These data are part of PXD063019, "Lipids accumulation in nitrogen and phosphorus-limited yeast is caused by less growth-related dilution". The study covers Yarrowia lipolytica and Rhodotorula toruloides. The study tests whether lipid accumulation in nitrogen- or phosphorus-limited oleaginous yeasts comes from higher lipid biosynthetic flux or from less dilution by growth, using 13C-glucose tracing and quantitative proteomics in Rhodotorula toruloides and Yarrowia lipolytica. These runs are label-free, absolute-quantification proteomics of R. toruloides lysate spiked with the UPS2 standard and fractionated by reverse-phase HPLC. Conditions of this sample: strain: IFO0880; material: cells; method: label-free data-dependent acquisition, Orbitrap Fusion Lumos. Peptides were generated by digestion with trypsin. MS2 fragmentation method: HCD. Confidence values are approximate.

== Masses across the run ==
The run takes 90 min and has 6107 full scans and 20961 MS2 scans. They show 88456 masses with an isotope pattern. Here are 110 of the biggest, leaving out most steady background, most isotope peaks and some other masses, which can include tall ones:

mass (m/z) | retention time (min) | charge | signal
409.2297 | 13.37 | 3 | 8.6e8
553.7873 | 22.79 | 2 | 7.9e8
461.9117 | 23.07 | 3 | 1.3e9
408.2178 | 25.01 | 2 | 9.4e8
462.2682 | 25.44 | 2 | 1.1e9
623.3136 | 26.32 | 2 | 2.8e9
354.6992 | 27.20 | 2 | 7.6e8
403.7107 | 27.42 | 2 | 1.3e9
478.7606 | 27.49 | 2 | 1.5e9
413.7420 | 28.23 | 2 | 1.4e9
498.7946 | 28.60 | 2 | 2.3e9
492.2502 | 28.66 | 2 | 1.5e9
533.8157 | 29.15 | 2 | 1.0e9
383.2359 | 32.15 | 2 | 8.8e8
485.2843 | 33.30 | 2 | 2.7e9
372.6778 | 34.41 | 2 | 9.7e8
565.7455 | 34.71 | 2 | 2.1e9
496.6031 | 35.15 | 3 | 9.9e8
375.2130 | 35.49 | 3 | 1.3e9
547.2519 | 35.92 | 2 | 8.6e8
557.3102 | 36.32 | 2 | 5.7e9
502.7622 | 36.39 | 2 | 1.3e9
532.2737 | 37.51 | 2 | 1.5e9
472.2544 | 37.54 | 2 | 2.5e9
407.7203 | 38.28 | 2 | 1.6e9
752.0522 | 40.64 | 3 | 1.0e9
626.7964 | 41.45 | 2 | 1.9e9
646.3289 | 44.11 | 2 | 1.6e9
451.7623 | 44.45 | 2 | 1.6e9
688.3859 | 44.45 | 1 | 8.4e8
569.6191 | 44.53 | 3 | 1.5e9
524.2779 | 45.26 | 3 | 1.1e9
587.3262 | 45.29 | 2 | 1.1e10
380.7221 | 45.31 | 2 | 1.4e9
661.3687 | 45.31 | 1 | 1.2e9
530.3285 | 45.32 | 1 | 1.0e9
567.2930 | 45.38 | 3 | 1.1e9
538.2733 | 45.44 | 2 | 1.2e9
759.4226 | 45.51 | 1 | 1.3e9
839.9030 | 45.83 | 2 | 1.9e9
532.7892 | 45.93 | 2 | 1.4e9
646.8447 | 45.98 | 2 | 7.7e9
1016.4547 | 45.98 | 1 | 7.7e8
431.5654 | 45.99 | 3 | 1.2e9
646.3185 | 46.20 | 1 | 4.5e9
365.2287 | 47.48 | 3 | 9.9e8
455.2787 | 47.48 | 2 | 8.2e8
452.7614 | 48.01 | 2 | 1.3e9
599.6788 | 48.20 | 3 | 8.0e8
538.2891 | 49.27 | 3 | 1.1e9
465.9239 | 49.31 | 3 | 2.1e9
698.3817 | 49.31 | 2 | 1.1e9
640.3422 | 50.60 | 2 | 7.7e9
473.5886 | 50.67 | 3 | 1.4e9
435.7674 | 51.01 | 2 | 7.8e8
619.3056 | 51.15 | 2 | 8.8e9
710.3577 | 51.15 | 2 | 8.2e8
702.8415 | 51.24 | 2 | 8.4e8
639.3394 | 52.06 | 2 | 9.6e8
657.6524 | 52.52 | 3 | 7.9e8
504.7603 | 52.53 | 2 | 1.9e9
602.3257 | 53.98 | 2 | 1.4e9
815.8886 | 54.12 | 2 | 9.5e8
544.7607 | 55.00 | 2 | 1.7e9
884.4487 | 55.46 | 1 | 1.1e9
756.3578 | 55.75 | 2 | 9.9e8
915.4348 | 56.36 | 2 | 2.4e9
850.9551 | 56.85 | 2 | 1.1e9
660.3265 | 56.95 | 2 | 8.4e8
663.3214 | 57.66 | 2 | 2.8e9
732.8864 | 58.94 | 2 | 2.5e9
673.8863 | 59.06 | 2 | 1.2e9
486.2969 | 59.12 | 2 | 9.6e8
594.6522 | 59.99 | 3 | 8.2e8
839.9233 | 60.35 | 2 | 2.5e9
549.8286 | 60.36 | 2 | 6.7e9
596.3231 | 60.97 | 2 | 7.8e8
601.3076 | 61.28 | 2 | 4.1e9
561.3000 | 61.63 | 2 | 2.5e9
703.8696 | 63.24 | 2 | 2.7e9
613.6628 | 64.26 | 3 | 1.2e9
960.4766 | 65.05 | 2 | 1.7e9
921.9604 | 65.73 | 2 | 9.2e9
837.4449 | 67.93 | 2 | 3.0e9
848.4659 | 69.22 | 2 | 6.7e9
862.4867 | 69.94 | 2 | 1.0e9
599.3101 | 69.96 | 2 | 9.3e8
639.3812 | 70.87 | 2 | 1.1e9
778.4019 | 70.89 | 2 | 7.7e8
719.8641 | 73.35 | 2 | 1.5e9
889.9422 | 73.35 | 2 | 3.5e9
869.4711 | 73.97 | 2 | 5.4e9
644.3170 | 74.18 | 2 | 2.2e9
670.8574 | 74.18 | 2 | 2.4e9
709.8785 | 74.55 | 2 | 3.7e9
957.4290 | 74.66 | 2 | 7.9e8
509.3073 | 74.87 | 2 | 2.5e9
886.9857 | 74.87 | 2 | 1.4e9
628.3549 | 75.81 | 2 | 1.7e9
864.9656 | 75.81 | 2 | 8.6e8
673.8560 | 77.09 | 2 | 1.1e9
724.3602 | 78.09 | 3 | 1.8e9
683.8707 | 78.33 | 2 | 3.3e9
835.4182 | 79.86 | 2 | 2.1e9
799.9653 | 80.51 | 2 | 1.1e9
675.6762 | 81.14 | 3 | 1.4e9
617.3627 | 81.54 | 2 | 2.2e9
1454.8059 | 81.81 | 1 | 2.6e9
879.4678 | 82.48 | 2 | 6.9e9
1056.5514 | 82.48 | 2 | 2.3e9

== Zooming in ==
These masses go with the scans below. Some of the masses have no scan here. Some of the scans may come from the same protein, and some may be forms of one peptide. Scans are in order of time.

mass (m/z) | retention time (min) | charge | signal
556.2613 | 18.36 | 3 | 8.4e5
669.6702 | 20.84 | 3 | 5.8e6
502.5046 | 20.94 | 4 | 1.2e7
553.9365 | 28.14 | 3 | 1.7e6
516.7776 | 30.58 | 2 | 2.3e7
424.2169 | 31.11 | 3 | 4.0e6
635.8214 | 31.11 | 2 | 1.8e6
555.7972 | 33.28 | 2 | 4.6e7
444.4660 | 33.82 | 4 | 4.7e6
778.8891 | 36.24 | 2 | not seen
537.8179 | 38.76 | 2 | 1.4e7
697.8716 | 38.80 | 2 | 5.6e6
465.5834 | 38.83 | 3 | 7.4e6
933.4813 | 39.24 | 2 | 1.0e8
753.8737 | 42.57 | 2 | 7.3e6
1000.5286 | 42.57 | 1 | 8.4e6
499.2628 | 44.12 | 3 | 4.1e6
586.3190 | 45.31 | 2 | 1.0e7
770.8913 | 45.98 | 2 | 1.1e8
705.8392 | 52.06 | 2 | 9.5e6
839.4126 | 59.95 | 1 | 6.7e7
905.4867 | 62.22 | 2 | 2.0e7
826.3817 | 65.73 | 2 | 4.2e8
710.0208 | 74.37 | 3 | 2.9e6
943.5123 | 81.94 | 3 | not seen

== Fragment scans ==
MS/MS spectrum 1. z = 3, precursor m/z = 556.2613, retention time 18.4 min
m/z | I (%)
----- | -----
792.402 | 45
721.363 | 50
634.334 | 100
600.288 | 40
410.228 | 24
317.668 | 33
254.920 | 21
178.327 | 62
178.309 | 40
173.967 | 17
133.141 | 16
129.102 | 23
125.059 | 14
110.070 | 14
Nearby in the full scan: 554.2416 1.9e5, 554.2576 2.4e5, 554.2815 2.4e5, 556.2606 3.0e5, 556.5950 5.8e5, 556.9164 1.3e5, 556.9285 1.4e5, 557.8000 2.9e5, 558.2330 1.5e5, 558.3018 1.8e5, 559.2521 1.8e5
Assignments:
- 317.668: y5^2
- 600.288: b5
- 634.334: y5
- 721.363: y6
- 792.402: y7
Peptide: RQNSNQM(ox)ASPQSFR 90%
Protein: BY PROTMAP: gi|472582840|gb|EMS20511.1| protein of heat shock protein Hsp70 family [Rhodosporidium toruloides NP11] gi|647402101|emb|CDR48409.1| RHTO0S17e02960g1_1 [Rhodosporidium toruloides] (FGENESH: predicted gene_13.29, A0A0K3CMZ2)

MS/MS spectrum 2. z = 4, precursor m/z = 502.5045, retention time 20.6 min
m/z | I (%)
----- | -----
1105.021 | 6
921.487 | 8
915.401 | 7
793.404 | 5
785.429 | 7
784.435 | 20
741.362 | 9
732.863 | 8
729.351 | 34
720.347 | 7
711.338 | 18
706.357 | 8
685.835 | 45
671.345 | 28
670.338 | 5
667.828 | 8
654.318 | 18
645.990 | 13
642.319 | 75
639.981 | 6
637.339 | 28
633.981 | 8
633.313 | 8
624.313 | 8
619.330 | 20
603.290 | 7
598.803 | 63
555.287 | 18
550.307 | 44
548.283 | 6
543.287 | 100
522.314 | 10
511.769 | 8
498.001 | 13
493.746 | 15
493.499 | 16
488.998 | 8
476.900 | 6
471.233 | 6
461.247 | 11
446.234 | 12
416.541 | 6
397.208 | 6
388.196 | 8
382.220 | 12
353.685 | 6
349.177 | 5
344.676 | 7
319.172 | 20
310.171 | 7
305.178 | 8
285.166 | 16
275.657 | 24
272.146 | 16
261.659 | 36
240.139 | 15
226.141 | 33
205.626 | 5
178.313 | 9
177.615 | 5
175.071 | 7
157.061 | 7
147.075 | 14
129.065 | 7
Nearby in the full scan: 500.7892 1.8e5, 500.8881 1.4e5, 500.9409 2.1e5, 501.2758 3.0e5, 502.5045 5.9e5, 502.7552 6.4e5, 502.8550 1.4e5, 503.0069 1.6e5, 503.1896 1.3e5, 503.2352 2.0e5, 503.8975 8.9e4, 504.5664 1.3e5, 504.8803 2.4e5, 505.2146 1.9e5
Assignments:
- 129.065: b2
- 147.075: int. SS-CO
- 157.061: int. SS-H2O
- 175.071: int. SS
- 240.139: b5^2
- 272.146: y5^2
- 275.657: b6^2
- 285.166: b3
- 310.171: b7-H2O^2
- 319.172: b7^2
- 353.685: b8-H2O^2
- 382.220: b4
- 446.234: y4
- 461.247: y8^2
- 498.001: precursor-H2O^4
- 511.769: y9^2
- 522.314: a6
- 543.287: y5
- 550.307: b6
- 555.287: y10^2
- 598.803: y11^2
- 603.290: b13-H2O^2
- 619.330: b7-H2O
- 633.313: y12-H2O^2
- 637.339: b7
- 642.319: y12^2
- 645.990: y19^3
- 654.318: y6-NH3
- 671.345: y6
- 685.835: y13^2
- 706.357: b8-H2O
- 720.347: y14-H2O^2
- 729.351: y14^2
- 732.863: b15^2
- 784.435: y7
- 921.487: y8
Peptide: AGRPPASSSSSTHLQPPSSR 99%
Protein: Golgi apparatus membrane protein TVP23 (AAT19DRAFT_12489, A0A2T0AGD2)

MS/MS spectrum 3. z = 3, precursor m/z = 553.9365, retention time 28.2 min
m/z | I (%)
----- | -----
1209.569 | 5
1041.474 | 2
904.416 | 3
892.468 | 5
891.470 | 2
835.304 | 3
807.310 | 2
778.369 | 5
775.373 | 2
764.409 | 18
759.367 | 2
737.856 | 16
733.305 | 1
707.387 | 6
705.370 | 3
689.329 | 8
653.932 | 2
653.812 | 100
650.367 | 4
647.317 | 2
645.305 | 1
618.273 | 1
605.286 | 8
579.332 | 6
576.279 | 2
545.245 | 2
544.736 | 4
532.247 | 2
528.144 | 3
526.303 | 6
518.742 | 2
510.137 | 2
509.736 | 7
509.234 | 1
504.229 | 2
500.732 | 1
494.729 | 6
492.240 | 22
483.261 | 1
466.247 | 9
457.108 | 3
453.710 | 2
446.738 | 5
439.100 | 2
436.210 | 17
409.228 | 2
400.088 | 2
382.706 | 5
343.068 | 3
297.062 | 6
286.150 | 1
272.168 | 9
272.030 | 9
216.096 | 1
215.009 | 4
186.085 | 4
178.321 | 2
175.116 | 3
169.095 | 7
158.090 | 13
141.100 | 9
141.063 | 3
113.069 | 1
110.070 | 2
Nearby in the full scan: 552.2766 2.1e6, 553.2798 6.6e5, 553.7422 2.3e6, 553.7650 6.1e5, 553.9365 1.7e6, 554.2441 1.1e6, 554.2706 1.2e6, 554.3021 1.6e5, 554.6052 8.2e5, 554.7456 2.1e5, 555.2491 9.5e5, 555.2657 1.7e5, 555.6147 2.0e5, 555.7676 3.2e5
Assignments:
- 110.070: H immonium
- 141.100: int. AP-CO
- 158.090: a2
- 169.095: int. AP
- 175.116: y1
- 186.085: b2
- 216.096: int. SQ
- 286.150: y2-NH3
- 492.240: y13^3
- 532.247: int. PPAHE
- 576.279: y4
- 605.286: y10^2
- 645.305: y11-NH3^2
- 647.317: y5
- 653.812: y11^2
- 689.329: y12^2
- 737.856: y13^2
- 775.373: y6
- 904.416: y7
- 1041.474: y8
- 1209.569: y10
Peptide: NAPAPPAHEQAWSQR 99%
Protein: FGENESH: predicted gene_2.432 protein (FGENESH: predicted gene_2.432, A0A0K3C9S6)

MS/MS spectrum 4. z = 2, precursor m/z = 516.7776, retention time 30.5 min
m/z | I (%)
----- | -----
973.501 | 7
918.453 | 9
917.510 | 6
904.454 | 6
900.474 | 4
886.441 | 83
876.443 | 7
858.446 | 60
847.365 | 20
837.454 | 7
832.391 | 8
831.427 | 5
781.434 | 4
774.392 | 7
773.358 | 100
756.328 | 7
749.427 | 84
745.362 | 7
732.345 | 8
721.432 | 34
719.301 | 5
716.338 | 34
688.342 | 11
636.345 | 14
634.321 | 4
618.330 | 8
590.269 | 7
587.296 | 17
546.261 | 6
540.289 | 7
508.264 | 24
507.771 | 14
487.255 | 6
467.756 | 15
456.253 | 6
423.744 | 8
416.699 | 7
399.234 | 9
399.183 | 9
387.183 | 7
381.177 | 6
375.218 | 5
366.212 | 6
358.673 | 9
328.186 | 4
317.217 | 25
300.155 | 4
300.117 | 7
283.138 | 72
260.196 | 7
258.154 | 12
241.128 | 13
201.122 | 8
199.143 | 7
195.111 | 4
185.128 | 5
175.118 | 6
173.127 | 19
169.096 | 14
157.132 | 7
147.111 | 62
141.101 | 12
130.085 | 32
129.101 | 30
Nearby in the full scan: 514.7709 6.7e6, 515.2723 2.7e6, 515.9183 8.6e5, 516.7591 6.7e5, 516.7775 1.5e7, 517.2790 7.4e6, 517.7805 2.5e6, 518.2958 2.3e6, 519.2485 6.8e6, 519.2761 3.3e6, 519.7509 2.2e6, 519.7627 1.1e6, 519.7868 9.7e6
Assignments:
- 129.101: y1-H2O
- 130.085: y1-NH3
- 147.111: y1
- 260.196: y2
- 300.155: int. LEG
- 317.217: y3
- 358.673: b6^2
- 387.183: b7^2
- 399.234: b3
- 456.253: b4
- 507.771: precursor-H2O^2
- 508.264: precursor-NH3^2
- 587.296: b5
- 634.321: y6
- 688.342: a6
- 716.338: b6
- 745.362: a7
- 756.328: b7-NH3
- 773.358: b7
- 858.446: a8
- 876.443: y8
- 886.441: b8
Peptide: RLEGMEGIK 99%
Protein: BY PROTMAP: gi|472584259|gb|EMS21865.1| arylalkylamine N-acetyltransferase [Rhodosporidium toruloides NP11] gi|647394415|emb|CDR35644.1| RHTO0S01e03950g1_1 [Rhodosporidium toruloides] (FGENESH: predicted gene_10.183, A0A0K3CM13)

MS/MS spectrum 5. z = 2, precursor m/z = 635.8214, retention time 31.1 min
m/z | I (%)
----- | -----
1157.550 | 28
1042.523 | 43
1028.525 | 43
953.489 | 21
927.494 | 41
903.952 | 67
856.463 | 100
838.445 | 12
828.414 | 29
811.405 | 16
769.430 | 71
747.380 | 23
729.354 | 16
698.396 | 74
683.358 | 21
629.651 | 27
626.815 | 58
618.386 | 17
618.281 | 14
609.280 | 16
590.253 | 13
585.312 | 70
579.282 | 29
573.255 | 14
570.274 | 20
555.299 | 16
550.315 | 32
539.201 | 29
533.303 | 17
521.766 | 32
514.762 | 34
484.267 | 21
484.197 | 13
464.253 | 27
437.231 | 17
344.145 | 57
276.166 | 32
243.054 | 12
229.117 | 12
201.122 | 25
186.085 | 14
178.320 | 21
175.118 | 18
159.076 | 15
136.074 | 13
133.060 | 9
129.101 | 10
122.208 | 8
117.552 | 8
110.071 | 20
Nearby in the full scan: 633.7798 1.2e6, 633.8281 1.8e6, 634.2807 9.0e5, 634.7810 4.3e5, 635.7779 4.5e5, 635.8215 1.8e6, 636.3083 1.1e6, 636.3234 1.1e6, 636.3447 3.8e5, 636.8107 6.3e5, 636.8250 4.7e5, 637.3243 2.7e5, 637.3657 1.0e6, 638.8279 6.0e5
Assignments:
- 110.071: H immonium
- 159.076: int. AS
- 175.118: y1
- 201.122: a2
- 229.117: b2
- 276.166: y2
- 344.145: b3
- 464.253: y9^2
- 484.197: b5-H2O
- 484.267: y4
- 521.766: y10^2
- 570.274: y11-H2O^2
- 573.255: b6
- 579.282: y11^2
- 585.312: y5
- 626.815: precursor-H2O^2
- 698.396: y6
- 769.430: y7
- 838.445: y8-H2O
- 856.463: y8
- 927.494: y9
- 1042.523: y10
- 1157.550: y11
Peptide: LDDASALTAHTR 99%
Protein: Cell wall surface anchor family protein (FGENESH: predicted gene_7.376, A0A0K3CI00)

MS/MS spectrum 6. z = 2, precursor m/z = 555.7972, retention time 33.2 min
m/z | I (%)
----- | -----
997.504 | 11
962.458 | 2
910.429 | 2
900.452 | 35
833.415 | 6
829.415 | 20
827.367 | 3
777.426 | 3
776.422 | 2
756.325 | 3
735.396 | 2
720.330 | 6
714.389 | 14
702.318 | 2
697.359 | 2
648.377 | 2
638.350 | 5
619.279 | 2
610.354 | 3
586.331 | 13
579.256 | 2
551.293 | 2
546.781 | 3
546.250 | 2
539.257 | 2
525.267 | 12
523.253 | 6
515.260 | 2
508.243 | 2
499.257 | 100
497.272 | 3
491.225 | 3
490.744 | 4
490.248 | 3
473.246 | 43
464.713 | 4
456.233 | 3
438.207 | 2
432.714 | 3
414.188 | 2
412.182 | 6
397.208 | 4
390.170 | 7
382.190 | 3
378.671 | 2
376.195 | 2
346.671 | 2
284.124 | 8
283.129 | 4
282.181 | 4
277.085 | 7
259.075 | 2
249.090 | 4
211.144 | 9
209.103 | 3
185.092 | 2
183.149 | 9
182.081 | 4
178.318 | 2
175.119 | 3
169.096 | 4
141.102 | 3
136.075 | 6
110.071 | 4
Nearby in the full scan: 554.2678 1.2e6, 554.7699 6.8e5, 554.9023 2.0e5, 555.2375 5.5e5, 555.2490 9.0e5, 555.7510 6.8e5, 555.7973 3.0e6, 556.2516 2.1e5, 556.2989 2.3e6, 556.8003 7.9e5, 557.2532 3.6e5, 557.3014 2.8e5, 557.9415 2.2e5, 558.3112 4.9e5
Assignments:
- 141.102: int. PA-CO
- 169.096: int. PA
- 175.119: y1
- 183.149: a2
- 185.092: int. PS
- 211.144: b2
- 282.181: b3
- 284.124: int. PAD
- 376.195: y3
- 397.208: b4
- 412.182: int. PADQ
- 473.246: y4
- 490.248: y9-H2O^2
- 490.744: y9-NH3^2
- 497.272: a5
- 499.257: y9^2
- 508.243: b5-NH3
- 525.267: b5
- 586.331: y5
- 610.354: a6
- 638.350: b6
- 697.359: y6-NH3
- 714.389: y6
- 735.396: b7
- 829.415: y7
- 900.452: y8
- 997.504: y9
Peptide: LPADQLPSNR 99%
Protein: SEC7 domain-containing protein (AAT19DRAFT_16261, A0A2T0A663)

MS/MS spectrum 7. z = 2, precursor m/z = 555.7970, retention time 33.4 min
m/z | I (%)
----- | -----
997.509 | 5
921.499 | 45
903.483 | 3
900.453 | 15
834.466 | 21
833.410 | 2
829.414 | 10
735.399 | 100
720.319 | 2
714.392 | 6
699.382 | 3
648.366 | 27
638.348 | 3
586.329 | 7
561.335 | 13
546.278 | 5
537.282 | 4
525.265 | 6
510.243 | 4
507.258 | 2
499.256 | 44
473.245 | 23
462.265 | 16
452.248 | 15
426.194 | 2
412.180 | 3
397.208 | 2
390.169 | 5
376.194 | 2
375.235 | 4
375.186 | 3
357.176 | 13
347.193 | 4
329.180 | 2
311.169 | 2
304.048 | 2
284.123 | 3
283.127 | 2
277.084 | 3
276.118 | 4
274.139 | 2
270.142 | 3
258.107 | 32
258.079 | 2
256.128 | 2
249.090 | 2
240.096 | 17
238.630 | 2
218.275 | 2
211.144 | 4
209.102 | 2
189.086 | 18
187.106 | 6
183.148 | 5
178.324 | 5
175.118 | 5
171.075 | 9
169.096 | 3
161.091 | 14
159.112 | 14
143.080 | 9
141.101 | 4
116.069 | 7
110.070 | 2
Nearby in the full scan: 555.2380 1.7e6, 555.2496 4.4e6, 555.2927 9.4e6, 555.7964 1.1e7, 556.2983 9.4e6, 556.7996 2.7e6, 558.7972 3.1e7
Same precursor as scan 6 and at about the same time. Shared peaks include scan 6's y3, y4, y5, y6, y7, y8, y9 and y9^2.
Assignments:
- 175.118: y1
- 183.148: a2
- 211.144: b2
- 284.123: int. PAD
- 357.176: int. DQL
- 376.194: y3
- 397.208: b4
- 412.180: int. PADQ
- 473.245: y4
- 499.256: y9^2
- 507.258: b5-H2O
- 525.265: b5
- 586.329: y5
- 638.348: b6
- 714.392: y6
- 735.399: b7
- 829.414: y7
- 900.453: y8
- 997.509: y9
Peptide: LPADQLPSNR 99%
Protein: SEC7 domain-containing protein (AAT19DRAFT_16261, A0A2T0A663)

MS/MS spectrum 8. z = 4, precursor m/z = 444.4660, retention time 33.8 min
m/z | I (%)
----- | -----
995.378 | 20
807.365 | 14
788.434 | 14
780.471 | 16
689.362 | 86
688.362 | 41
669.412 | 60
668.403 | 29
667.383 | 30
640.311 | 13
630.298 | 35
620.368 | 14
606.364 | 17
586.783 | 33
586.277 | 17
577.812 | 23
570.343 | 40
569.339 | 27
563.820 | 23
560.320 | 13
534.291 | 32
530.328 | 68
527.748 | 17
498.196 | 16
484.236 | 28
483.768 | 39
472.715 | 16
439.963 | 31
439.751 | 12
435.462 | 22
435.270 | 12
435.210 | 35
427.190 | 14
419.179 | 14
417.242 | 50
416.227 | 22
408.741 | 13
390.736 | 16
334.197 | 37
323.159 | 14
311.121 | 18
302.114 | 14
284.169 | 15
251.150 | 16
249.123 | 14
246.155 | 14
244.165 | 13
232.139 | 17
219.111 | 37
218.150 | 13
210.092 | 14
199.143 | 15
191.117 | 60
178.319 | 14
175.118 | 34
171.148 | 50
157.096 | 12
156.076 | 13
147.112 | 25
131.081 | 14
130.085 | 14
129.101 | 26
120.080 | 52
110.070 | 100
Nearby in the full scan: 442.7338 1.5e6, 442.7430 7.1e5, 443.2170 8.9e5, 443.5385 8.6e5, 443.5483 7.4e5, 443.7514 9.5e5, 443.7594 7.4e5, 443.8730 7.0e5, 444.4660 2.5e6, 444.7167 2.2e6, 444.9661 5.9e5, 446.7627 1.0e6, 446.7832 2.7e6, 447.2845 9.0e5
Assignments:
- 110.070: H immonium
- 175.118: y1
- 302.114: b6-H2O^2
- 311.121: b6^2
- 334.197: y5^2
- 390.736: y6^2
- 417.242: y3
- 439.963: precursor-H2O^4
- 483.768: y8^2
- 498.196: b10^2
- 530.328: y4
- 534.291: y9^2
- 577.812: y10^2
- 667.383: y5
- 780.471: y6
- 995.378: b10
Peptide: GDHHSSSTGELHILER 99%
Protein: Vacuolar protein sorting-associated protein (AAT19DRAFT_12350, A0A2T0AFZ5)

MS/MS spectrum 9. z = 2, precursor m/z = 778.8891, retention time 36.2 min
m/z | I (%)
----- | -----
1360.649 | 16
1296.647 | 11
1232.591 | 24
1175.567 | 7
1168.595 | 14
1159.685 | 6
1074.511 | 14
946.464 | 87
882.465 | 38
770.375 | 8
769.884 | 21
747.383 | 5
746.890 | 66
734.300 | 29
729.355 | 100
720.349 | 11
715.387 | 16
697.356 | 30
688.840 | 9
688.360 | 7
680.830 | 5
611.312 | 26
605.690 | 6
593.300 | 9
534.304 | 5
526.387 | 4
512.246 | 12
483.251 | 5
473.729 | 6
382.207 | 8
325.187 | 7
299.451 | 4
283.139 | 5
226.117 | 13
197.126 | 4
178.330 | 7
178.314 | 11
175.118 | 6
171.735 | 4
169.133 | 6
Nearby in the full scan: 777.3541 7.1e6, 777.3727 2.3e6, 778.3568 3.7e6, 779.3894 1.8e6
Assignments:
- 169.133: a2
- 175.118: y1
- 197.126: b2
- 226.117: int. PQ
- 283.139: int. PQG
- 325.187: b3
- 382.207: b4
- 473.729: y8^2
- 483.251: b5
- 512.246: int. PQGTQ
- 534.304: y4
- 593.300: b6-H2O
- 611.312: b6
- 680.830: y12^2
- 697.356: y13-CH4SO^2
- 720.349: y13-H2O^2
- 729.355: y13^2
- 746.890: precursor-CH4SO^2
- 747.383: b8-H2O
- 769.884: precursor-H2O^2
- 770.375: precursor-NH3^2
- 882.465: y8-CH4SO
- 946.464: y8
- 1074.511: y9
- 1168.595: y11-CH4SO
- 1175.567: y10
- 1232.591: y11
- 1296.647: y12-CH4SO
- 1360.649: y12
Peptide: VPQGTQPGEEM(ox)VLR 99%
Protein: DnaJ homolog 1, mitochondrial (Rt10032_c07g3392, A0A511KHG6)

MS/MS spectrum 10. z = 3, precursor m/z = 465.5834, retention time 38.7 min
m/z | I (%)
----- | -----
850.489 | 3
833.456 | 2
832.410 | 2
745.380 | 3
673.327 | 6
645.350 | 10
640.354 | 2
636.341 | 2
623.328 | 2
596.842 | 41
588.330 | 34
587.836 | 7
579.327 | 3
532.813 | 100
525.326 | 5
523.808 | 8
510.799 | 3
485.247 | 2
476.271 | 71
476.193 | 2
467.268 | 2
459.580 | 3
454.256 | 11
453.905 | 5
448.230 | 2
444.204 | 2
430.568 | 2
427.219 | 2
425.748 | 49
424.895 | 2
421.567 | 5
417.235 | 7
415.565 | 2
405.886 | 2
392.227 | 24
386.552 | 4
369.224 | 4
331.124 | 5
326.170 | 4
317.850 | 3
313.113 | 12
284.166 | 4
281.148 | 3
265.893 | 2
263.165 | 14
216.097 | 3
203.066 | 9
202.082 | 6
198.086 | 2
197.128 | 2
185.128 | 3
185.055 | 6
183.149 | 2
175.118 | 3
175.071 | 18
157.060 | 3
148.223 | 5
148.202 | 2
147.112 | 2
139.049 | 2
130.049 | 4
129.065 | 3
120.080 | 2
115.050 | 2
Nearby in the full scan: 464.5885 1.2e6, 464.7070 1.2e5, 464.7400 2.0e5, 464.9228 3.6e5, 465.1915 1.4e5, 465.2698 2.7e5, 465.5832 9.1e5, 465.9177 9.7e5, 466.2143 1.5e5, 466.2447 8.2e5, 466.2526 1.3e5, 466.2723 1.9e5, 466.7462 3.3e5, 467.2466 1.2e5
Assignments:
- 175.071: a2
- 175.118: y1
- 185.055: b2-H2O
- 198.086: int. SQ-H2O
- 203.066: b2
- 216.097: int. SQ
- 263.165: y4^2
- 313.113: b3-H2O
- 326.170: int. PLD
- 331.124: b3
- 369.224: y3
- 417.235: y7-NH3^2
- 425.748: y7^2
- 427.219: int. TPLD
- 444.204: b4
- 459.580: precursor-H2O^3
- 467.268: y8-H2O^2
- 476.271: y8^2
- 523.808: y9-H2O^2
- 525.326: y4
- 532.813: y9^2
- 579.327: int. PLDRP
- 587.836: y10-H2O^2
- 588.330: y10-NH3^2
- 596.842: y10^2
- 623.328: y5-NH3
- 640.354: y5
- 833.456: y7-NH3
- 850.489: y7
Peptide: DSQLTPLDRPPR 99%
Protein: SEC7 domain-containing protein (AAT19DRAFT_16261, A0A2T0A663)

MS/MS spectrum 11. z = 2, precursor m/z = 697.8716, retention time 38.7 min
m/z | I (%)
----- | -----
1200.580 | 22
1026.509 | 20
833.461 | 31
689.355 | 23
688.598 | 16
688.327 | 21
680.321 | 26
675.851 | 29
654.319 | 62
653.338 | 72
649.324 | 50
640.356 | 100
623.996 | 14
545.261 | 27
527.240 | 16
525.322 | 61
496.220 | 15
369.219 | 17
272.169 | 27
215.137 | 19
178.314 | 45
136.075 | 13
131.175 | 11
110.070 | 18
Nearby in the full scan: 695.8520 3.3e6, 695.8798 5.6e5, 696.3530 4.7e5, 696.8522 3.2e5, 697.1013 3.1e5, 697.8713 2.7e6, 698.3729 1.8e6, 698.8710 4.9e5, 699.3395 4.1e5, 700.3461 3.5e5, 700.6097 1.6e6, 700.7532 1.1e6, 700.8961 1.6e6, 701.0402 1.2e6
Same neutral mass as scan 10, in a different charge state and at about the same time. Shared peaks include scan 10's y3, y4 and y5.
Assignments:
- 215.137: int. LT
- 272.169: y2
- 369.219: y3
- 525.322: y4
- 527.240: b5-H2O
- 545.261: b5
- 640.356: y5
- 689.355: precursor-NH3^2
- 833.461: y7-NH3
- 1026.509: b9
Peptide: DSQLTPLDRPPR 90%
Protein: SEC7 domain-containing protein (AAT19DRAFT_16261, A0A2T0A663)

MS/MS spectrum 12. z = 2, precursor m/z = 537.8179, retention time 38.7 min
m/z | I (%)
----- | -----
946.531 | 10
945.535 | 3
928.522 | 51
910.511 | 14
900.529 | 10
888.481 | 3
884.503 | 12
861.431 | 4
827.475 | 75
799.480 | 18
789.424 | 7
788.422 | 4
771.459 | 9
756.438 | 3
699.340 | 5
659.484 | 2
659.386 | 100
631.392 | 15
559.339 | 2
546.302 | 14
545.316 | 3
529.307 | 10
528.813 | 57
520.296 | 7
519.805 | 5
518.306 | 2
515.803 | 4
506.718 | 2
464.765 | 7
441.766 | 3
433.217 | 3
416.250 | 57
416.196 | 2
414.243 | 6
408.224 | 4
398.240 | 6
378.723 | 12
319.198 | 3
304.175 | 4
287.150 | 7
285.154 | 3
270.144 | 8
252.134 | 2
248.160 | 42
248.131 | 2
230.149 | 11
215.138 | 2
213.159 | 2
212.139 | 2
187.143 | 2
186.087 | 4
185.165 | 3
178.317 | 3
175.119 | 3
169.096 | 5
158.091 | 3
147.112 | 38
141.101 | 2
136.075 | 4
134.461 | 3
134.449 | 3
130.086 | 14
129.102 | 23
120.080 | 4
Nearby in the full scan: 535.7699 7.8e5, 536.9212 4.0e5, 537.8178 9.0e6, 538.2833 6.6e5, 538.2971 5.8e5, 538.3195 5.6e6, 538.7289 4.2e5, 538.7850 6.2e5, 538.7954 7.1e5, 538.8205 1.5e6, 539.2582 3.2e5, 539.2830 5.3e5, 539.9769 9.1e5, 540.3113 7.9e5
Assignments:
- 120.080: F immonium
- 129.102: y1-H2O
- 130.086: y1-NH3
- 141.101: int. PA-CO
- 147.112: y1
- 169.096: int. PA
- 230.149: y2-H2O
- 248.160: y2
- 252.134: int. PAT-H2O
- 270.144: int. PAT
- 287.150: b2-NH3
- 304.175: b2
- 319.198: y3
- 378.723: b6^2
- 398.240: y4-H2O
- 414.243: b7^2
- 416.196: b3-NH3
- 416.250: y4
- 433.217: b3
- 464.765: b8^2
- 518.306: a4
- 528.813: precursor-H2O^2
- 529.307: precursor-NH3^2
- 546.302: b4
- 631.392: a5
- 659.386: b5
- 756.438: b6
- 771.459: y7
- 799.480: a7
- 827.475: b7
- 900.529: a8
- 910.511: b8-H2O
- 928.522: b8
Peptide: FREIIPATK 99%
Protein: Vacuolar protein sorting-associated protein (AAT19DRAFT_12350, A0A2T0AFZ5)

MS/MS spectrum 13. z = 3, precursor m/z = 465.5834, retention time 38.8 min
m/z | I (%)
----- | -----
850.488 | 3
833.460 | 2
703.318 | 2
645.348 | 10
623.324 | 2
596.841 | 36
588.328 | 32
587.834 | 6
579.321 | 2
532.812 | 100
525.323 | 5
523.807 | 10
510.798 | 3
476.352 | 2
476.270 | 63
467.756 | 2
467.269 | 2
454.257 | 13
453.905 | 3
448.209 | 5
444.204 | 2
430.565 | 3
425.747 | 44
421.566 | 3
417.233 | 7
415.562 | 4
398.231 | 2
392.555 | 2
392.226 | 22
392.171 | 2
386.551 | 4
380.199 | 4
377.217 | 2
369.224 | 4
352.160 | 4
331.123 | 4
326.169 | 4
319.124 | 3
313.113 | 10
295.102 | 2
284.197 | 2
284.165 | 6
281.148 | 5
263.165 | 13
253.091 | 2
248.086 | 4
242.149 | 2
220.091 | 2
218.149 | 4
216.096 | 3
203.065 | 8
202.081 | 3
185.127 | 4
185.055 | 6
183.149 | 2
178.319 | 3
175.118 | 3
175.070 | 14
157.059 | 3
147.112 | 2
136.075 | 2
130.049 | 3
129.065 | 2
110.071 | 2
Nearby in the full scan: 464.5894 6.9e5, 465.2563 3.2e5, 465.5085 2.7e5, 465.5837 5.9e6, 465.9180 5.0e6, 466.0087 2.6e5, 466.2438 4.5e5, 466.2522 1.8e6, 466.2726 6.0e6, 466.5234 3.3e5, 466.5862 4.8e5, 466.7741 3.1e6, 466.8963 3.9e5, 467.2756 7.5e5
Same precursor as scan 10 and at about the same time. The peaks in common include that scan's y3, y4, y4^2, y7, y7^2, y8^2, y9^2 and y10^2.
Assignments:
- 175.070: a2
- 175.118: y1
- 185.055: b2-H2O
- 203.065: b2
- 216.096: int. SQ
- 242.149: int. QL
- 263.165: y4^2
- 313.113: b3-H2O
- 326.169: int. PLD
- 331.123: b3
- 369.224: y3
- 377.217: y6^2
- 398.231: y10^3
- 417.233: y7-NH3^2
- 425.747: y7^2
- 444.204: b4
- 467.269: y8-H2O^2
- 467.756: y8-NH3^2
- 476.270: y8^2
- 523.807: y9-H2O^2
- 525.323: y4
- 532.812: y9^2
- 579.321: int. PLDRP
- 587.834: y10-H2O^2
- 588.328: y10-NH3^2
- 596.841: y10^2
- 623.324: y5-NH3
- 833.460: y7-NH3
- 850.488: y7
Peptide: DSQLTPLDRPPR 99%
Protein: SEC7 domain-containing protein (AAT19DRAFT_16261, A0A2T0A663)

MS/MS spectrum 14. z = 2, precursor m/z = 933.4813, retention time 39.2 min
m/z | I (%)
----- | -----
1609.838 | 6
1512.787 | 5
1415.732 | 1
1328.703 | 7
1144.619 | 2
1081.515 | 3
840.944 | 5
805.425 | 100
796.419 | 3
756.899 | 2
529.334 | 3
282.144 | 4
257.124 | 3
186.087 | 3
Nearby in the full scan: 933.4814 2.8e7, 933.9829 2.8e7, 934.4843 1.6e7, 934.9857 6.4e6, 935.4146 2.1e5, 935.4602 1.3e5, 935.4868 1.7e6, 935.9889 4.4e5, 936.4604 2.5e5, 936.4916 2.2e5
Assignments:
- 186.087: b2
- 257.124: b3
- 282.144: int. PPS
- 529.334: y5
- 756.899: y16^2
- 796.419: y17-H2O^2
- 805.425: y17^2
- 840.944: y18^2
- 1144.619: y12
- 1328.703: y14
- 1415.732: y15
- 1512.787: y16
- 1609.838: y17
Peptide: NAAPPSPSPTSTSAAPATIK 90%
Protein: BY PROTMAP: gi|472584259|gb|EMS21865.1| arylalkylamine N-acetyltransferase [Rhodosporidium toruloides NP11] gi|647394415|emb|CDR35644.1| RHTO0S01e03950g1_1 [Rhodosporidium toruloides] (FGENESH: predicted gene_10.183, A0A0K3CM13)

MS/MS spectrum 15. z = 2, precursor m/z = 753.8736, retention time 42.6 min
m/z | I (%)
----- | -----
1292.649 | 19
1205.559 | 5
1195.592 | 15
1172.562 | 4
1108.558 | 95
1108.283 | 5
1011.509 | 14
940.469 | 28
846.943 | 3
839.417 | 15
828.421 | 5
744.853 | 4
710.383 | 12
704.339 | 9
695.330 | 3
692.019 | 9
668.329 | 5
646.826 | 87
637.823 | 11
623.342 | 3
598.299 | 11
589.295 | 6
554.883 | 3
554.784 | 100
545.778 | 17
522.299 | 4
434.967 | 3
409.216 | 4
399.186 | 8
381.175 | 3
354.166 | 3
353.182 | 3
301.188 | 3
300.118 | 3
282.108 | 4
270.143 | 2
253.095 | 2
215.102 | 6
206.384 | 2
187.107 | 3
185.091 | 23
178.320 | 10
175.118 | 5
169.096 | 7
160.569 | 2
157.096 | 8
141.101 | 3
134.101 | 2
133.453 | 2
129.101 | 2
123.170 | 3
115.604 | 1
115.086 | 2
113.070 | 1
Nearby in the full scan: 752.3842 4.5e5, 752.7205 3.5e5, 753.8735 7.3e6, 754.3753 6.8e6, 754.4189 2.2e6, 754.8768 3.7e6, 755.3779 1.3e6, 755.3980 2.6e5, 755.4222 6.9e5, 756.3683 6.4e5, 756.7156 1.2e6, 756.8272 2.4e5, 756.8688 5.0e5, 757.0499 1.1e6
Assignments:
- 141.101: int. PA-CO
- 157.096: int. PS-CO
- 169.096: int. PA
- 175.118: y1
- 185.091: int. PS
- 187.107: a2
- 215.102: b2
- 270.143: int. PAT
- 282.108: int. DPS-H2O
- 300.118: int. DPS
- 353.182: int. PSPA
- 381.175: b4-H2O
- 399.186: b4
- 409.216: y3
- 522.299: y4
- 545.778: y10-H2O^2
- 554.784: y10^2
- 589.295: y11-H2O^2
- 598.299: y11^2
- 623.342: y5
- 637.823: y12-H2O^2
- 646.826: y12^2
- 668.329: b7
- 695.330: y13-H2O^2
- 704.339: y13^2
- 710.383: y6
- 839.417: y7
- 940.469: y8
- 1011.509: y9
- 1108.558: y10
- 1195.592: y11
- 1292.649: y12
Peptide: VDPSPATESTLAYR 99%
Protein: Vacuolar protein sorting-associated protein (AAT19DRAFT_12350, A0A2T0AFZ5)

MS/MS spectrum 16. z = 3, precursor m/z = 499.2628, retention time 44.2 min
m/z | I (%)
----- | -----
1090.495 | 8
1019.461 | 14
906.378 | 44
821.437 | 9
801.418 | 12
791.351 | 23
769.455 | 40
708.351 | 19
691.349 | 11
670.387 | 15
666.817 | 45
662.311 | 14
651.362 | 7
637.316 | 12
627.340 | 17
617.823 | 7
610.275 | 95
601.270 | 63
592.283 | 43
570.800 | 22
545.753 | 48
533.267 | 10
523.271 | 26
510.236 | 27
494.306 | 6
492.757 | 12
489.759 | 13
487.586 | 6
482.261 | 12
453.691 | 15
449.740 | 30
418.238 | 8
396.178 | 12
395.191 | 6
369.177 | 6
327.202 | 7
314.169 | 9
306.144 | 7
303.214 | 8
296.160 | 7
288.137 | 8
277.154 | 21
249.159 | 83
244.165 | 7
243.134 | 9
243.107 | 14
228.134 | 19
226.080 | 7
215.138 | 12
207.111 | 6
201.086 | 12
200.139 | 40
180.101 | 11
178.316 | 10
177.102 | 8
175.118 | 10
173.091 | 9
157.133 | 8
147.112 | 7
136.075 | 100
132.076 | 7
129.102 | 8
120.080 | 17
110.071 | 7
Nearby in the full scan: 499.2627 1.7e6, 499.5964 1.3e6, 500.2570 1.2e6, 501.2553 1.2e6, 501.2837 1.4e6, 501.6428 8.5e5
Assignments:
- 110.071: H immonium
- 136.075: Y immonium
- 175.118: y1
- 226.080: b2-NH3
- 243.107: b2
- 492.757: y8^2
- 523.271: y4
- 570.800: y10^2
- 627.340: y11^2
- 637.316: y5
- 708.351: y6
- 821.437: y7
Peptide: NQLGVYLANPNHR 99%
Protein: SEC7 domain-containing protein (AAT19DRAFT_16261, A0A2T0A663)

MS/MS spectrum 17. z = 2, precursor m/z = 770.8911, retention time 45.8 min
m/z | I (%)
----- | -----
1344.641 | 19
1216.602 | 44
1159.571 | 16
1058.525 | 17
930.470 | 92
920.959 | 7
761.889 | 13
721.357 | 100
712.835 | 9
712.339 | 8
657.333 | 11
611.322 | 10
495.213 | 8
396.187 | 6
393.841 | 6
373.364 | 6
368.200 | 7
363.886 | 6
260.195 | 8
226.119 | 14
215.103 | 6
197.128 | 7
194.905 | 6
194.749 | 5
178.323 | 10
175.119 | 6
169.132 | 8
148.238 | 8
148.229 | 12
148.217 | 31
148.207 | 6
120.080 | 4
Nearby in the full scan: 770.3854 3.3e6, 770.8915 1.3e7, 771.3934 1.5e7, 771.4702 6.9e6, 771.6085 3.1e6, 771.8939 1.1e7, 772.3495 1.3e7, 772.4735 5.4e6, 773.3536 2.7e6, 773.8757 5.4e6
Compared with scan 9, this peptide measures about 16.00 Da lighter. Recurring here: scan 9's b2, b6 and y1. Moved by the same mass: scan 9's y8 to 930.470, y9 to 1058.525, y10 to 1159.571, y11 to 1216.602, y12 to 1344.641.
Assignments:
- 169.132: a2
- 175.119: y1
- 197.128: b2
- 226.119: int. PQ
- 611.322: b6
- 712.339: y13-H2O^2
- 712.835: y13-NH3^2
- 721.357: y13^2
- 761.889: precursor-H2O^2
- 930.470: y8
- 1058.525: y9
- 1159.571: y10
- 1216.602: y11
- 1344.641: y12
Peptide: VPQGTQPGEEMVLR 99%
Protein: DnaJ homolog 1, mitochondrial (Rt10032_c07g3392, A0A511KHG6)

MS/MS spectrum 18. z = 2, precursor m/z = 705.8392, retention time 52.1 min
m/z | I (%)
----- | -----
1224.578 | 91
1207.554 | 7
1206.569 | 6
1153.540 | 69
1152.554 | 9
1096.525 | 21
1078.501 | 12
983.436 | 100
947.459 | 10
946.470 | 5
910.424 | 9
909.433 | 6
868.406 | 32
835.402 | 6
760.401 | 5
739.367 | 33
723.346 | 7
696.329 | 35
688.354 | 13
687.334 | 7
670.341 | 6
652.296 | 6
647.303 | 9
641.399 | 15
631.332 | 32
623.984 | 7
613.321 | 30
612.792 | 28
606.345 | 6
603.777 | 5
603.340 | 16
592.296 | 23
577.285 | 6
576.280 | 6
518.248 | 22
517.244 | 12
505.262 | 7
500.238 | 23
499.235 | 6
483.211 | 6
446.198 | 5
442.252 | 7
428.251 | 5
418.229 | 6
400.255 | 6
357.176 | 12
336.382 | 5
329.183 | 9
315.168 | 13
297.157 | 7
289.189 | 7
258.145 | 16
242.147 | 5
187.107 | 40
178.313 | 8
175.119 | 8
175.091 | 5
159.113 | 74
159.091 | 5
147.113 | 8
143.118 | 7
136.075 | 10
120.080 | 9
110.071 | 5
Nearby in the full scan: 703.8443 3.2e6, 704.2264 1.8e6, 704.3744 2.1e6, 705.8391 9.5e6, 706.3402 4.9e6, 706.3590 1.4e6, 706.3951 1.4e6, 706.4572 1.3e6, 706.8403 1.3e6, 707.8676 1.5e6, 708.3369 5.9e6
Assignments:
- 120.080: F immonium
- 147.113: y1
- 159.113: a2
- 187.107: b2
- 258.145: b3
- 289.189: y3
- 297.157: b4-H2O
- 315.168: b4
- 357.176: int. AGLD
- 400.255: a5
- 418.229: y4
- 428.251: b5
- 483.211: y9-H2O^2
- 505.262: y5
- 592.296: y6
- 612.792: y12^2
- 739.367: y7
- 868.406: y8
- 983.436: y9
- 1078.501: y10-H2O
- 1096.525: y10
- 1153.540: y11
- 1206.569: y12-H2O
- 1207.554: y12-NH3
- 1224.578: y12
Peptide: SVAGLDEFSSEAAK 99%
Protein: Vacuolar protein sorting-associated protein (AAT19DRAFT_12350, A0A2T0AFZ5)

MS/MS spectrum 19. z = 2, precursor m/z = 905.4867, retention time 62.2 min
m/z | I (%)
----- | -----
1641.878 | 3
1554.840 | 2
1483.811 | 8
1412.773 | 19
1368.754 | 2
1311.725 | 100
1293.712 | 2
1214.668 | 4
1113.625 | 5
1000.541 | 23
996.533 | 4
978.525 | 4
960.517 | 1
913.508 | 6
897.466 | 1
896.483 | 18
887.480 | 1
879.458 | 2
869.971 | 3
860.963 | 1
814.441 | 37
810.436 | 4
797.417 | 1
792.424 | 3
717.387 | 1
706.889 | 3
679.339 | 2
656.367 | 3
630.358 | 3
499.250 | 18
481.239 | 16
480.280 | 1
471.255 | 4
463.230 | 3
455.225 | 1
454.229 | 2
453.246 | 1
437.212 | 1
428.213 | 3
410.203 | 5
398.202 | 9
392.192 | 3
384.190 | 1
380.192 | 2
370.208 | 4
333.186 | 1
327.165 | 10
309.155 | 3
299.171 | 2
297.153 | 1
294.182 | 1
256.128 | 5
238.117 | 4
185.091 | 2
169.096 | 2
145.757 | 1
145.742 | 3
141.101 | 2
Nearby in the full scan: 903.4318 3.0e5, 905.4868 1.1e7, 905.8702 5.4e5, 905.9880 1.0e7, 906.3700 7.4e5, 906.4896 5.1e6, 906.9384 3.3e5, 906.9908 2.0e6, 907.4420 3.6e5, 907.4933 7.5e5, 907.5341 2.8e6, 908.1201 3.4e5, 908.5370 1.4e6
Assignments:
- 141.101: a2
- 169.096: b2
- 185.091: int. PS
- 238.117: b3-H2O
- 256.128: b3
- 299.171: a4
- 309.155: b4-H2O
- 327.165: b4
- 333.186: y3
- 370.208: a5
- 380.192: b5-H2O
- 398.202: b5
- 428.213: int. PSAAT
- 471.255: a6
- 481.239: b6-H2O
- 499.250: b6
- 630.358: y6
- 656.367: y13^2
- 679.339: b8-H2O
- 706.889: y14^2
- 717.387: y7
- 792.424: b9-H2O
- 797.417: y8-NH3
- 810.436: b9
- 814.441: y8
- 860.963: y18-H2O^2
- 869.971: y18^2
- 879.458: b10-H2O
- 896.483: precursor-H2O^2
- 897.466: b10
- 913.508: y9
- 978.525: b11-H2O
- 996.533: b11
- 1000.541: y10
- 1113.625: y11
- 1214.668: y12
- 1293.712: y13-H2O
- 1311.725: y13
- 1412.773: y14
- 1483.811: y15
- 1554.840: y16
- 1641.878: y17
Peptide: APSAATPTISVPSPSLSAR 99%
Protein: SEC7 domain-containing protein (AAT19DRAFT_16261, A0A2T0A663)

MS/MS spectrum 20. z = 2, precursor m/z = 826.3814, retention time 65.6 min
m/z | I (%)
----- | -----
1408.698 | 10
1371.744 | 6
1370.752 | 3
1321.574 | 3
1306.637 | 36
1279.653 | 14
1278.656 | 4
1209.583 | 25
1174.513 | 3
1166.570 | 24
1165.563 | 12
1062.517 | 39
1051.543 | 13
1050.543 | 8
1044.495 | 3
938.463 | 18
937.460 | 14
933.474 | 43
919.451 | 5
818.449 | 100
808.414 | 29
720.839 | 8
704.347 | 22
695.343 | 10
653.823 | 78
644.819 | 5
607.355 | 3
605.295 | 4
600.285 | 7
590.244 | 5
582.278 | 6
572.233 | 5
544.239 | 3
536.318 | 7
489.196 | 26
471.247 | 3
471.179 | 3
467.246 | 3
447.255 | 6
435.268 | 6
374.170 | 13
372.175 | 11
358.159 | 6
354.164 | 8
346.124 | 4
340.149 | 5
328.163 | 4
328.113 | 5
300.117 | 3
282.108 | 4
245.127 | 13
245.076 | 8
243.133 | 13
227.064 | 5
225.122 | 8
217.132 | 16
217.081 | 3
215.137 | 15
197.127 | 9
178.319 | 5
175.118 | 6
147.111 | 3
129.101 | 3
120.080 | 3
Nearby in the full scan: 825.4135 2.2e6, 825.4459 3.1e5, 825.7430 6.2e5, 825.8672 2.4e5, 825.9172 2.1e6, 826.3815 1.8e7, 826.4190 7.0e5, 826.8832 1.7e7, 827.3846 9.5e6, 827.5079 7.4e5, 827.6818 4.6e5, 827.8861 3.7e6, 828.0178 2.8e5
Assignments:
- 120.080: F immonium
- 175.118: y1
- 217.081: a2
- 217.132: int. PF-CO
- 227.064: b2-H2O
- 245.076: b2
- 245.127: int. PF
- 328.113: b3-H2O
- 346.124: b3
- 374.170: int. PFE
- 435.268: y3
- 467.246: y8^2
- 489.196: int. PFED
- 536.318: y4
- 572.233: b5-H2O
- 590.244: b5
- 605.295: y10^2
- 607.355: y5
- 644.819: y11-H2O^2
- 653.823: y11^2
- 695.343: y12-H2O^2
- 704.347: y12^2
- 818.449: y7
- 933.474: y8
- 1062.517: y9
- 1209.583: y10
- 1306.637: y11
Peptide: EDTPFEDPNATFIR 99%
Protein: FACT complex subunit (RHTO0S_18e02564g, A0A061BF29)
Looks chimeric with: EIELDIEPTYTAQK, charge 2, m/z 825.42; its peaks: y1 147.111, b2 243.133, b3 372.175, y4 447.255, b5 600.285, y7 808.414, y8 937.460, y9 1050.543, y10 1165.563, y11 1278.656

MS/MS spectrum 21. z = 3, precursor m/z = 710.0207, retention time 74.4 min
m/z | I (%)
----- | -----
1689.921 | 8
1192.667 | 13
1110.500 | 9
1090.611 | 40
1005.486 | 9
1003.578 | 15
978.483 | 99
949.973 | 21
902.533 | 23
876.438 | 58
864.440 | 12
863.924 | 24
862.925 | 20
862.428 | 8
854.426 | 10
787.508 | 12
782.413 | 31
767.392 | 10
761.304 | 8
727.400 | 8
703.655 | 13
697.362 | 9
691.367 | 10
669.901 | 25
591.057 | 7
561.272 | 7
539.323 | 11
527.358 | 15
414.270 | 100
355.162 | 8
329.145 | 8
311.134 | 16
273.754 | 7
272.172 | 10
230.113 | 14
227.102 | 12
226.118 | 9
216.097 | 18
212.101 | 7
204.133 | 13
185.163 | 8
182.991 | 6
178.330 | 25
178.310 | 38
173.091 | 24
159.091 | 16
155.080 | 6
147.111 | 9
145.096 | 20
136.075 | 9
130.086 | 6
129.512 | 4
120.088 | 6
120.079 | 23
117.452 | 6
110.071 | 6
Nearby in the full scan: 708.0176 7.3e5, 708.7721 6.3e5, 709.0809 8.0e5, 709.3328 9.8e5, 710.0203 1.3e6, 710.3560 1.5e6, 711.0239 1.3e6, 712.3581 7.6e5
Assignments:
- 120.079: F immonium
- 130.086: y1-NH3
- 136.075: Y immonium
- 145.096: a2
- 147.111: y1
- 155.080: b2-H2O
- 173.091: b2
- 212.101: b3-H2O
- 230.113: b3
- 697.362: y12^2
- 782.413: y14^2
- 876.438: y16^2
- 949.973: y17^2
- 978.483: y18^2
- 1005.486: y19-NH3^2
Peptide: TAGFGMGIEFRDPAYPLSAK 90%
Protein: FACT complex subunit (RHTO0S_18e02564g, A0A061BF29)
Looks chimeric with: EAQSTDFLLPIGK, charge 2, m/z 709.88; its peaks: y2 204.133, b3 329.145, y4 414.270, y7 787.508, y8 902.533, y9 1003.578, y10 1090.611

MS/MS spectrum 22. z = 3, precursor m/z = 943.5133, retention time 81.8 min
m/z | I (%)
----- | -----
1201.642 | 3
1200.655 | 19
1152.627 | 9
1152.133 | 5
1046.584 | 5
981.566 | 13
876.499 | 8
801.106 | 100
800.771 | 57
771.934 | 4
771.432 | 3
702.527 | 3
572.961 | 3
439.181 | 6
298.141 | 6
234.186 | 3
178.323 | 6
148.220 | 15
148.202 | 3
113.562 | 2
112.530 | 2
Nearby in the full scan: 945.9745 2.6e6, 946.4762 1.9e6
Assignments:
- 298.141: b3-H2O
- 771.432: y15^2
- 771.934: y15^2+i
- 876.499: y17^2
- 981.566: y19^2
- 1152.133: y22^2
- 1152.627: y22^2+i
- 1200.655: y23^2
Peptide: DSLLPPDEPLPLPPAAPSPRPNLATPR 60%; else another sequence or form 40%
Protein: SEC7 domain-containing protein (AAT19DRAFT_16261, A0A2T0A663), if the peptide is right

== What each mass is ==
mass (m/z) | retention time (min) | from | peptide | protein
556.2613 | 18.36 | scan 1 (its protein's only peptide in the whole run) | RQNSNQM(ox)ASPQSFR | BY PROTMAP: gi|472582840|gb|EMS20511.1| protein of heat shock protein Hsp70 family [Rhodosporidium toruloides NP11] gi|647402101|emb|CDR48409.1| RHTO0S17e02960g1_1 [Rhodosporidium toruloides] (A0A0K3CMZ2) (rests on one peptide)
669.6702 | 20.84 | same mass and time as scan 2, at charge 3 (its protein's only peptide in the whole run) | AGRPPASSSSSTHLQPPSSR | Golgi apparatus membrane protein TVP23 (A0A2T0AGD2) (rests on one peptide)
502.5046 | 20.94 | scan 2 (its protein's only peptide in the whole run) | AGRPPASSSSSTHLQPPSSR | Golgi apparatus membrane protein TVP23 (A0A2T0AGD2) (rests on one peptide)
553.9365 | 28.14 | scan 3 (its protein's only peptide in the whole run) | NAPAPPAHEQAWSQR | FGENESH: predicted gene_2.432 protein (A0A0K3C9S6) (rests on one peptide)
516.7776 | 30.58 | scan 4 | RLEGMEGIK | BY PROTMAP: gi|472584259|gb|EMS21865.1| arylalkylamine N-acetyltransferase [Rhodosporidium toruloides NP11] gi|647394415|emb|CDR35644.1| RHTO0S01e03950g1_1 [Rhodosporidium toruloides] (A0A0K3CM13)
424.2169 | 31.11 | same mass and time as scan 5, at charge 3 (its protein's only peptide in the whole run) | LDDASALTAHTR | Cell wall surface anchor family protein (A0A0K3CI00) (rests on one peptide)
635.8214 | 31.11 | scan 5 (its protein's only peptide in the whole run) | LDDASALTAHTR | Cell wall surface anchor family protein (A0A0K3CI00) (rests on one peptide)
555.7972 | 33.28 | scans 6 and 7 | LPADQLPSNR | SEC7 domain-containing protein (A0A2T0A663)
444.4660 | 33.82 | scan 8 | GDHHSSSTGELHILER | Vacuolar protein sorting-associated protein (A0A2T0AFZ5)
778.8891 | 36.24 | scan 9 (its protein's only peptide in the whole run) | VPQGTQPGEEM(ox)VLR | DnaJ homolog 1, mitochondrial (A0A511KHG6) (rests on one peptide)
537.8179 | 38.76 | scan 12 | FREIIPATK | Vacuolar protein sorting-associated protein (A0A2T0AFZ5)
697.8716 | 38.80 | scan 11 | DSQLTPLDRPPR | SEC7 domain-containing protein (A0A2T0A663)
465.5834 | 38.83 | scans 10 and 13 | DSQLTPLDRPPR | SEC7 domain-containing protein (A0A2T0A663)
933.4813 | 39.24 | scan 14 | NAAPPSPSPTSTSAAPATIK | BY PROTMAP: gi|472584259|gb|EMS21865.1| arylalkylamine N-acetyltransferase [Rhodosporidium toruloides NP11] gi|647394415|emb|CDR35644.1| RHTO0S01e03950g1_1 [Rhodosporidium toruloides] (A0A0K3CM13)
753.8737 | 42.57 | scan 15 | VDPSPATESTLAYR | Vacuolar protein sorting-associated protein (A0A2T0AFZ5)
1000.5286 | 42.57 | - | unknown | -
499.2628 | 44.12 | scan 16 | NQLGVYLANPNHR | SEC7 domain-containing protein (A0A2T0A663)
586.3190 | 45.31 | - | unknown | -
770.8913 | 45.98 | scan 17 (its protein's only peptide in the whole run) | VPQGTQPGEEMVLR | DnaJ homolog 1, mitochondrial (A0A511KHG6) (rests on one peptide)
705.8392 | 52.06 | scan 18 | SVAGLDEFSSEAAK | Vacuolar protein sorting-associated protein (A0A2T0AFZ5)
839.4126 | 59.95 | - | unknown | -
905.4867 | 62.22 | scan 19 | APSAATPTISVPSPSLSAR | SEC7 domain-containing protein (A0A2T0A663)
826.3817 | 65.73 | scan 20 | EDTPFEDPNATFIR | FACT complex subunit (A0A061BF29)
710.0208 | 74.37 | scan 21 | TAGFGMGIEFRDPAYPLSAK | FACT complex subunit (A0A061BF29)
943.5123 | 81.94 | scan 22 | DSLLPPDEPLPLPPAAPSPRPNLATPR (uncertain) | SEC7 domain-containing protein (A0A2T0A663), if the peptide is right

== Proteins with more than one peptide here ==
- Scans 4 and 14: 2 peptides of BY PROTMAP: gi|472584259|gb|EMS21865.1| arylalkylamine N-acetyltransferase [Rhodosporidium toruloides NP11] gi|647394415|emb|CDR35644.1| RHTO0S01e03950g1_1 [Rhodosporidium toruloides] (FGENESH: predicted gene_10.183, A0A0K3CM13). These scans cover residues 113-121 and 276-295 of its 356 residues.
- Scans 6, 7, 10, 11, 13, 16 and 19: 4 peptides of SEC7 domain-containing protein (AAT19DRAFT_16261, A0A2T0A663). These scans cover residues 208-219, 514-532, 663-672 and 832-844 of its 1353 residues. Scan 22 may belong here too.
- Scans 8, 12, 15 and 18: 4 peptides of Vacuolar protein sorting-associated protein (AAT19DRAFT_12350, A0A2T0AFZ5). These scans cover residues 803-818, 1549-1557, 1631-1644 and 2307-2320 of its 3211 residues.
- Scans 20 and 21: 2 peptides of FACT complex subunit (RHTO0S_18e02564g, A0A061BF29). These scans cover residues 356-375 and 590-603 of its 1025 residues.